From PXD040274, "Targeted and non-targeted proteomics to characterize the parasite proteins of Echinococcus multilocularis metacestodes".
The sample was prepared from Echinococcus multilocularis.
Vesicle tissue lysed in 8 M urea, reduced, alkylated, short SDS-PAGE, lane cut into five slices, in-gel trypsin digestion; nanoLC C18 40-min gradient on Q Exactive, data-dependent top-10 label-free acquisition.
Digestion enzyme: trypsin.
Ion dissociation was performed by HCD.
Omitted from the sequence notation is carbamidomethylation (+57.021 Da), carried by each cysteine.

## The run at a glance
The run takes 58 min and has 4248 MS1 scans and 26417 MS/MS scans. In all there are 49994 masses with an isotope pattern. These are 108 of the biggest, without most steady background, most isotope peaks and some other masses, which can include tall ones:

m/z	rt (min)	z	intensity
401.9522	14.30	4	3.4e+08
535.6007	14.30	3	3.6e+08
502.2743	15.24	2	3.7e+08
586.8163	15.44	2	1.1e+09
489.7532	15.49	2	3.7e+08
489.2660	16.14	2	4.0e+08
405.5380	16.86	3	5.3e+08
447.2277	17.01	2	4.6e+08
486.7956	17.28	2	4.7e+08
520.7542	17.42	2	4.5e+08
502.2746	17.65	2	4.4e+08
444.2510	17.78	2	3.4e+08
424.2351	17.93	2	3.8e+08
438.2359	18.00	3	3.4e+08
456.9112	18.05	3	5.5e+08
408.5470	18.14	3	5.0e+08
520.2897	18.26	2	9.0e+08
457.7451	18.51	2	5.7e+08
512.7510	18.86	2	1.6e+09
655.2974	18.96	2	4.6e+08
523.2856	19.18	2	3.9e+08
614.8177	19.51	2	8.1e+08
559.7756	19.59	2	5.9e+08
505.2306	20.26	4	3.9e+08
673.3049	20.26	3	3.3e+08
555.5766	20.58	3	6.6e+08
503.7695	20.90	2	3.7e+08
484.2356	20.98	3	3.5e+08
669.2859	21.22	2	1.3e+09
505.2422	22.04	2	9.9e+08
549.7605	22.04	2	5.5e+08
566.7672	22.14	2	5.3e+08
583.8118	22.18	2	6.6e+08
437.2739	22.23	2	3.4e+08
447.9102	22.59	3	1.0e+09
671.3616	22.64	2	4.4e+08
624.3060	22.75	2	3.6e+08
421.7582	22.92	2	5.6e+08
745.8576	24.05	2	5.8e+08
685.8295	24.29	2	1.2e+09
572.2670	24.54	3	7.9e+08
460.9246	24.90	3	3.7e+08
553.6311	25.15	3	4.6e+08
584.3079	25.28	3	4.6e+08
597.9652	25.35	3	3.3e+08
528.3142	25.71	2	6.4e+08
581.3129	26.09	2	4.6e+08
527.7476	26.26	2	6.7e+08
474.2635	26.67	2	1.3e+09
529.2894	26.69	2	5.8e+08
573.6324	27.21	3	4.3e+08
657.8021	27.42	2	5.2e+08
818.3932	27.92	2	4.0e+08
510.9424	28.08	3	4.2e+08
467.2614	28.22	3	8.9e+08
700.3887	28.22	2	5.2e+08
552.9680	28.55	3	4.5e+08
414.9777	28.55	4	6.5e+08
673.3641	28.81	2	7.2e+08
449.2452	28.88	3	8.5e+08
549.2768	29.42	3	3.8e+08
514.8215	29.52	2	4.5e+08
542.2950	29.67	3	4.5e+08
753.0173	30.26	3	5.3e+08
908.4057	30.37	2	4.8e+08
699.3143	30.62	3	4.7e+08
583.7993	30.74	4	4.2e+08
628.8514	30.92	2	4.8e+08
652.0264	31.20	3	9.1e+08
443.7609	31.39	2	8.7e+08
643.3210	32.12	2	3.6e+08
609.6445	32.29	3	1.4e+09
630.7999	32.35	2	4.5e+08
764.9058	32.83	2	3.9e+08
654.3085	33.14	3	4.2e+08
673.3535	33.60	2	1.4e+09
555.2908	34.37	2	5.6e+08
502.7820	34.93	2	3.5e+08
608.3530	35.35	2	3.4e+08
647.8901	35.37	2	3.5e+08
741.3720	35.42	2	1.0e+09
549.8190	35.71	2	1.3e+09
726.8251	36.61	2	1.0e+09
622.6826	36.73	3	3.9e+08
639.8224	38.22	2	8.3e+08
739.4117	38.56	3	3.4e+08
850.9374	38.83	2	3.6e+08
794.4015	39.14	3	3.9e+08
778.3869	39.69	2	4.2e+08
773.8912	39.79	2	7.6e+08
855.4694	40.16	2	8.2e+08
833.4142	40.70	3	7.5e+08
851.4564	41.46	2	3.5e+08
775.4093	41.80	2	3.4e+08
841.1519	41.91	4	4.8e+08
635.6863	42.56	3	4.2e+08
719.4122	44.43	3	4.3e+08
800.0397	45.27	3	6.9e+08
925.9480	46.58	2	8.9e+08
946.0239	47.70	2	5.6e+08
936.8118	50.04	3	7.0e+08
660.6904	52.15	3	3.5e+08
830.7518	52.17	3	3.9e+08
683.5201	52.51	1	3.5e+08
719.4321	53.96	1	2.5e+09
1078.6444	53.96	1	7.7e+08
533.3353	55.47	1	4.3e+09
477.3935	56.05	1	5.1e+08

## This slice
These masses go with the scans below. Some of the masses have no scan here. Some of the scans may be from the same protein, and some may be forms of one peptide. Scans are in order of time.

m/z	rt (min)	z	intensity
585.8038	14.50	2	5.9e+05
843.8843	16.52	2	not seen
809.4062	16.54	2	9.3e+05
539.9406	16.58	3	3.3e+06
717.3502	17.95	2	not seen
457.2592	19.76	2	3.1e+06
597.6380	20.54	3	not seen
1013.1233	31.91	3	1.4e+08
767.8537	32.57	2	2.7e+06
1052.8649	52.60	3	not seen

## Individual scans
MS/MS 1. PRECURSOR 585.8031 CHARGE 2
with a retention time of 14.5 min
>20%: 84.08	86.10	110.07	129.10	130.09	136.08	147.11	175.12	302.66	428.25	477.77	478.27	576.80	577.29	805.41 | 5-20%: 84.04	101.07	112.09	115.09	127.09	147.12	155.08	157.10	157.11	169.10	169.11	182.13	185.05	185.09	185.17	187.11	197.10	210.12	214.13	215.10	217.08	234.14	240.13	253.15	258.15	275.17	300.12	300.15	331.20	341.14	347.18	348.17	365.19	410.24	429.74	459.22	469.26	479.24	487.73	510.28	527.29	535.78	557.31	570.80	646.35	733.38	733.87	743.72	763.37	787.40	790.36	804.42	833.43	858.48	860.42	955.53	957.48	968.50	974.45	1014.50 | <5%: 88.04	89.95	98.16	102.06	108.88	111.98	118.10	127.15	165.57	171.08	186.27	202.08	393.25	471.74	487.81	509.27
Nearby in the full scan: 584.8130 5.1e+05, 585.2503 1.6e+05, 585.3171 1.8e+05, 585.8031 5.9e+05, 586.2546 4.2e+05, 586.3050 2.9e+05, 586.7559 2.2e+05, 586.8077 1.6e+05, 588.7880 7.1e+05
Matches:
* RGPPPPSSGYR (99%)
From: Heterolocus tagous nuclear ribonucleoprotein k (EmuJ_000156500, A0A087VZJ6)
Peak identities:
175.12	y1
763.37	y7
860.42	y8
957.48	y9
479.24	y9++
1014.50	y10
214.13	b2
253.15	b5++
833.43	b9
157.11	y1-H2O
197.10	b2-NH3
576.80	parent-H2O++
577.29	parent-NH3++
112.09	imm R-NH3
136.08	imm Y

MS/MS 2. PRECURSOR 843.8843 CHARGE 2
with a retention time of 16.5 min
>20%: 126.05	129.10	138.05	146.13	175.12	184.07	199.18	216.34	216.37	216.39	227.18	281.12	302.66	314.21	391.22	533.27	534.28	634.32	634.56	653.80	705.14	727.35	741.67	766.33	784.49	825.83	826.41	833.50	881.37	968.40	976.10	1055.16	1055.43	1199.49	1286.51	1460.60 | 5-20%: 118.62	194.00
Matches:
* LLSSSGSSSSCTPSSSR (99%)
From: Tyrosine-protein kinase (EmuJ_000570700, A0A068Y7Y8)
Peak identities:
175.12	y1
533.27	y5
634.32	y6
881.37	y8
968.40	y9
1055.43	y10
1199.49	y12
1286.51	y13
1460.60	y15
227.18	b2
314.21	b3
199.18	a2

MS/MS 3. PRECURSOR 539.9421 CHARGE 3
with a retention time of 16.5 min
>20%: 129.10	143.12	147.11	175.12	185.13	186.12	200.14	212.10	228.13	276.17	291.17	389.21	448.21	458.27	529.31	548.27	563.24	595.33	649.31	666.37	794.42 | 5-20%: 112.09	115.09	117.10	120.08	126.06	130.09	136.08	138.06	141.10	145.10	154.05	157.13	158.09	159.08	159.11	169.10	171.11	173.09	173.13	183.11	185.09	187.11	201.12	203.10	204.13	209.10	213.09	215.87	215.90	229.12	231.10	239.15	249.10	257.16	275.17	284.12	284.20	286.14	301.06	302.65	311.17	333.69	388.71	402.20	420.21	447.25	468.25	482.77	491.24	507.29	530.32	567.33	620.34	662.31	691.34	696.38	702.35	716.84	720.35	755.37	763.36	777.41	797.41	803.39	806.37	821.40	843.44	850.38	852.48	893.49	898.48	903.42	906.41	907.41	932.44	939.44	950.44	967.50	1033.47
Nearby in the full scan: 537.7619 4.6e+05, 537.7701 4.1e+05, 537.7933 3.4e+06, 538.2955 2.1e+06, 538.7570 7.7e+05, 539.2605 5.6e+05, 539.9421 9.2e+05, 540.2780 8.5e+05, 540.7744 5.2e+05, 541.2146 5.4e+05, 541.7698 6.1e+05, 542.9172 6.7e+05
Matches:
* GKAPNVTETATGAESGK (99%)
From: Leucine rich repeat containing protein 47 (EmuJ_000947600, A0A068YB44)
Peak identities:
147.11	y1
204.13	y2
291.17	y3
420.21	y4
491.24	y5
548.27	y6
649.31	y7
720.35	y8
821.40	y9
950.44	y10
186.12	b2
257.16	b3
468.25	b5
567.33	b6
797.41	b8
129.10	y1-H2O
130.09	y1-NH3
187.11	y2-NH3
402.20	y4-H2O
702.35	y8-H2O
803.39	y9-H2O
932.44	y10-H2O
1033.47	y11-H2O
169.10	b2-NH3
239.15	b3-H2O
120.08	b3-H2O++
311.17	internal-PNV
Probably co-isolated: LAVQHAPVSR, charge 2, m/z 539.31; its peaks: y1 175.12, b2 185.13, b3 284.20, y4 458.27, y5 529.31, y6 666.37, y7 794.42

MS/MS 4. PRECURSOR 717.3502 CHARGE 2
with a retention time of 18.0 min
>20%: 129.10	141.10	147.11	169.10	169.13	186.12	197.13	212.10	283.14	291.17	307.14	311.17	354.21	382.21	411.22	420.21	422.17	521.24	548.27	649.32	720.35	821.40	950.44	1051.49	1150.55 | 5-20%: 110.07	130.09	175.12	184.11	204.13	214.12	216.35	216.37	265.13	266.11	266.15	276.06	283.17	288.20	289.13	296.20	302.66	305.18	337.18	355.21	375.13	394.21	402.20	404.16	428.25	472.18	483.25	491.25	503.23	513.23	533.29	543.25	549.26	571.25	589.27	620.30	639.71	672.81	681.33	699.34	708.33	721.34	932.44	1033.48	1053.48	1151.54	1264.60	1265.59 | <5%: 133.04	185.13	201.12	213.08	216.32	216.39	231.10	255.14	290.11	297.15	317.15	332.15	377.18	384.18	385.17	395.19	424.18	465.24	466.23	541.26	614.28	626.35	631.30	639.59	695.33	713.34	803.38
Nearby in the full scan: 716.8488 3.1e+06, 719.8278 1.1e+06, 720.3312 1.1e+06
Matches:
* APNVTETATGAESGK selected as M+1 (99%)
From: Leucine rich repeat containing protein 47 (EmuJ_000947600, A0A068YB44)
Peak identities:
147.11	y1
204.13	y2
291.17	y3
420.21	y4
491.25	y5
548.27	y6
649.32	y7
720.35	y8
821.40	y9
950.44	y10
1051.49	y11
1150.55	y12
1264.60	y13
681.33	y14++
169.10	b2
283.14	b3
382.21	b4
483.25	b5
129.10	y1-H2O
130.09	y1-NH3
186.12	y2-H2O
402.20	y4-H2O
932.44	y10-H2O
1033.48	y11-H2O
672.81	y14-NH3++
265.13	b3-H2O
266.11	b3-NH3
465.24	b5-H2O
466.23	b5-NH3
695.33	b7-H2O
141.10	a2
255.14	a3
354.21	a4
708.33	parent-NH3++
184.11	internal-PN-CO
201.12	internal-VT
212.10	internal-PN
214.12	internal-NV
231.10	internal-TE
311.17	internal-PNV
541.26	internal-PNVTE

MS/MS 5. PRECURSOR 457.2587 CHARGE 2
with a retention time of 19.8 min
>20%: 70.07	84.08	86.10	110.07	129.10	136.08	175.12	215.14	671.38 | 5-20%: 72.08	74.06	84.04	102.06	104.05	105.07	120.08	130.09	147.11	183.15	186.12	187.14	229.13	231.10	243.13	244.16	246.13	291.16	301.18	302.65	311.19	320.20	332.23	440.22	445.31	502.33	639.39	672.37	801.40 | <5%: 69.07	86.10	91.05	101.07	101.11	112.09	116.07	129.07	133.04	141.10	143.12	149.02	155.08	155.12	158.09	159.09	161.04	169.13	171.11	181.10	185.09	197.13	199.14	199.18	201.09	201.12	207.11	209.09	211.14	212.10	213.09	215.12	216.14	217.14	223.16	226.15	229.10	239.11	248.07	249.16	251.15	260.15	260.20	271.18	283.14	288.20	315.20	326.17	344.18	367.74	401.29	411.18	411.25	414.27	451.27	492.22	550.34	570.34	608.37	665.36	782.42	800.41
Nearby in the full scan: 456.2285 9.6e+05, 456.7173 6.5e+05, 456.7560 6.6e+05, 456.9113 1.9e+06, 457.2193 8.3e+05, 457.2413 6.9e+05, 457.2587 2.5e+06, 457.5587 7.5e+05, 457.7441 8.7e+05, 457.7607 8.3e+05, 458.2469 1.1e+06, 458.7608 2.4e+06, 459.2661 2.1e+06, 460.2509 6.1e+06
Matches:
* LETLPNAR (98%)
From: Protein phosphatase 1 regulatory subunit 7 (EmuJ_000429200, A0A068Y4F4)
Peak identities:
175.12	y1
229.13	y4++
570.34	y5
671.38	y6
243.13	b2
344.18	b3
158.09	y1-NH3
440.22	y4-NH3
782.42	y7-H2O
326.17	b3-H2O
215.14	a2
283.14	internal-PNA
70.07	imm P
74.06	imm T
84.04	imm E-H2O
86.10	imm L/I
102.06	imm E
112.09	imm R-NH3

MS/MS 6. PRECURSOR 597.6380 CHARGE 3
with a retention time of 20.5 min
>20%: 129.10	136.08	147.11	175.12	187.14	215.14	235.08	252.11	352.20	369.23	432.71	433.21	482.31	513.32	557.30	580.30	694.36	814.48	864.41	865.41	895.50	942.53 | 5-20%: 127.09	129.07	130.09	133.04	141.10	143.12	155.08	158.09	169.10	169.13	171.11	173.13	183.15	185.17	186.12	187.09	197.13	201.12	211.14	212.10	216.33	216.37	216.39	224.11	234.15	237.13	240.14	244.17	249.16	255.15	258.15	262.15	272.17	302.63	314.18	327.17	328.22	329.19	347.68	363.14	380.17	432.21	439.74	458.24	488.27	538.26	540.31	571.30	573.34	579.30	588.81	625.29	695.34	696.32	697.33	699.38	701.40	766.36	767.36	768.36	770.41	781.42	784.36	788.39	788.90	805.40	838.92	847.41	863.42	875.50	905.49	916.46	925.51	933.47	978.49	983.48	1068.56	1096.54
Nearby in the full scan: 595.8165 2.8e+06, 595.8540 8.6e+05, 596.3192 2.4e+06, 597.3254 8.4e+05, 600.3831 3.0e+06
Matches:
* ITTRPSNYYHVEGPR selected as M+1 (99%)
From: Expressed conserved protein (EmuJ_000224500, A0A087W1K5)
Peak identities:
175.12	y1
272.17	y2
329.19	y3
458.24	y4
557.30	y5
694.36	y6
347.68	y6++
788.39	y13++
838.92	y14++
215.14	b2
770.41	b7
933.47	b8
1096.54	b9
158.09	y1-NH3
255.15	y2-NH3
197.13	b2-H2O
916.46	b8-NH3
187.14	a2
136.08	imm Y
788.90	y13++ 13C

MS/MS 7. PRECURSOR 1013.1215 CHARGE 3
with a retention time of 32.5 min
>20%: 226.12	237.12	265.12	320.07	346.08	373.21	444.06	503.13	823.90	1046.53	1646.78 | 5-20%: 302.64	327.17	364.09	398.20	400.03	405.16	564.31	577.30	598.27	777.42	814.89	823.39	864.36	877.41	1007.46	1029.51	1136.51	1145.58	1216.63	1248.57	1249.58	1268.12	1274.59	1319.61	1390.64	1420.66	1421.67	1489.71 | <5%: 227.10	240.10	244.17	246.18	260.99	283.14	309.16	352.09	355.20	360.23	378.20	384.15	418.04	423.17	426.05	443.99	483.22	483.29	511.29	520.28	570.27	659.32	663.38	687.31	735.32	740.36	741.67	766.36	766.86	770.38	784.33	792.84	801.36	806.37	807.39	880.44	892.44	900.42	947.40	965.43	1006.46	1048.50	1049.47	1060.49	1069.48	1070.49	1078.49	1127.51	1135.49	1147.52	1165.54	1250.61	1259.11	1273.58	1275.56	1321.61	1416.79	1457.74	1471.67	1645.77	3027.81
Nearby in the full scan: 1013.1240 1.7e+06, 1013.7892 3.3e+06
Matches: no reliable match

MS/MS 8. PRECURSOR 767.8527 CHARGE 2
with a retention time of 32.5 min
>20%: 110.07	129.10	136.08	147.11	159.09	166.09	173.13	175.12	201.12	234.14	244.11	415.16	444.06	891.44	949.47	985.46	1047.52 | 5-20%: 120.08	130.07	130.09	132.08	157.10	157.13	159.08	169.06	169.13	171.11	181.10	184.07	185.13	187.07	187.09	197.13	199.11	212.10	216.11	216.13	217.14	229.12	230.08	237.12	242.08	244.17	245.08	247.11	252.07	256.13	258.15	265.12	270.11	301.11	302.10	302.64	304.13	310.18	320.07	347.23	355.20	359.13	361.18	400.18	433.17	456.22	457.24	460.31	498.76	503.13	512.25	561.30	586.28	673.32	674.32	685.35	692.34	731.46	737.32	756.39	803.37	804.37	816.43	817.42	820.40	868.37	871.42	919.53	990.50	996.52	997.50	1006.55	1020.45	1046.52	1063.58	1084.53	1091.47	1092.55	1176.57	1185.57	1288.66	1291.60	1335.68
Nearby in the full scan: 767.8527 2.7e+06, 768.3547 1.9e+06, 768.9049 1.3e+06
Matches:
* GWDEGVAQMSLGER (99%)
From: peptidylprolyl isomerase (EmuJ_000334550, A0A068XXR5)
Peak identities:
175.12	y1
361.18	y3
561.30	y5
692.34	y6
820.40	y7
891.44	y8
990.50	y9
1047.52	y10
1176.57	y11
1291.60	y12
244.11	b2
359.13	b3
457.24	y4-NH3
803.37	y7-NH3
216.11	a2
258.15	internal-SLG
302.10	internal-DEG
159.09	imm W

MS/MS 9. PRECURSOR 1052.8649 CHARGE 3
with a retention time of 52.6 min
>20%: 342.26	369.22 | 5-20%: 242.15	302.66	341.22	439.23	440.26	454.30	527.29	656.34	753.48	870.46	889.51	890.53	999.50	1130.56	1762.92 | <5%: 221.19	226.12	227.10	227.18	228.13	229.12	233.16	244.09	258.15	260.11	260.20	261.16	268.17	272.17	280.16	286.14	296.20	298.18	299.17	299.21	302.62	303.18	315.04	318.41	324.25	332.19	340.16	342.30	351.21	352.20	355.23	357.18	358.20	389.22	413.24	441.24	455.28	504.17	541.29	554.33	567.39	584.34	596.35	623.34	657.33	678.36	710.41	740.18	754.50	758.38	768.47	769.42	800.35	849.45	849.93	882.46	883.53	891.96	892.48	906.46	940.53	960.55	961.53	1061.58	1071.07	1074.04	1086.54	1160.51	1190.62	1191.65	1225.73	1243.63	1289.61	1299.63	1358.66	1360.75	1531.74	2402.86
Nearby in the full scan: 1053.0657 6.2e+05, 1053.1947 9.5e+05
Matches:
* VLQLIGEPQNVFACVEDIMETLESAPPR selected as M+1 (98%)
From: Heterolocus tagous nuclear ribonucleoprotein k (EmuJ_000156500, A0A087VZJ6)
Peak identities:
272.17	y2
369.22	y3
440.26	y4
527.29	y5
656.34	y6
769.42	y7
870.46	y8
999.50	y9
1130.56	y10
1243.63	y11
1358.66	y12
341.22	b3
454.30	b4
567.39	b5
352.20	y3-NH3
960.55	b9-H2O
961.53	b9-NH3
340.16	internal-PQN
355.23	internal-LQL
413.24	internal-LIGE
439.23	internal-PQNV
504.17	internal-CVED
657.33	internal-PQNVFA

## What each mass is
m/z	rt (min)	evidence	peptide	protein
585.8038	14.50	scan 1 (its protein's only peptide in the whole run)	RGPPPPSSGYR	Heterolocus tagous nuclear ribonucleoprotein k (A0A087VZJ6) (rests on one peptide)
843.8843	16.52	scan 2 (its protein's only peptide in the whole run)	LLSSSGSSSSCTPSSSR	Tyrosine-protein kinase (A0A068Y7Y8) (rests on one peptide)
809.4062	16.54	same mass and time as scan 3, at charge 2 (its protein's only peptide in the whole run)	GKAPNVTETATGAESGK	Leucine rich repeat containing protein 47 (A0A068YB44) (rests on one peptide)
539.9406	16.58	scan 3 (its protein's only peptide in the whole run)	GKAPNVTETATGAESGK	Leucine rich repeat containing protein 47 (A0A068YB44) (rests on one peptide)
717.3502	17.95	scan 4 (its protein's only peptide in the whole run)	APNVTETATGAESGK selected as M+1	Leucine rich repeat containing protein 47 (A0A068YB44) (rests on one peptide)
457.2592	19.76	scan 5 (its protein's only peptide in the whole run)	LETLPNAR	Protein phosphatase 1 regulatory subunit 7 (A0A068Y4F4) (rests on one peptide)
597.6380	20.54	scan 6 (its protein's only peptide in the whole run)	ITTRPSNYYHVEGPR selected as M+1	Expressed conserved protein (A0A087W1K5) (rests on one peptide)
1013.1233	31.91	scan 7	unassigned	-
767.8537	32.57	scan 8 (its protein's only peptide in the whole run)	GWDEGVAQMSLGER	peptidylprolyl isomerase (A0A068XXR5) (rests on one peptide)
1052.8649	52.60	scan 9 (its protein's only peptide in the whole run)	VLQLIGEPQNVFACVEDIMETLESAPPR selected as M+1	Heterolocus tagous nuclear ribonucleoprotein k (A0A087VZJ6) (rests on one peptide)

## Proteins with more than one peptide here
- Scans 1 and 9: 2 peptides of Heterolocus tagous nuclear ribonucleoprotein k (EmuJ_000156500, A0A087VZJ6). These scans cover residues 168-195 and 263-273 of its 274 residues.
- Scans 3 and 4: 2 peptides of Leucine rich repeat containing protein 47 (EmuJ_000947600, A0A068YB44). These scans cover residues 250-266 of its 545 residues.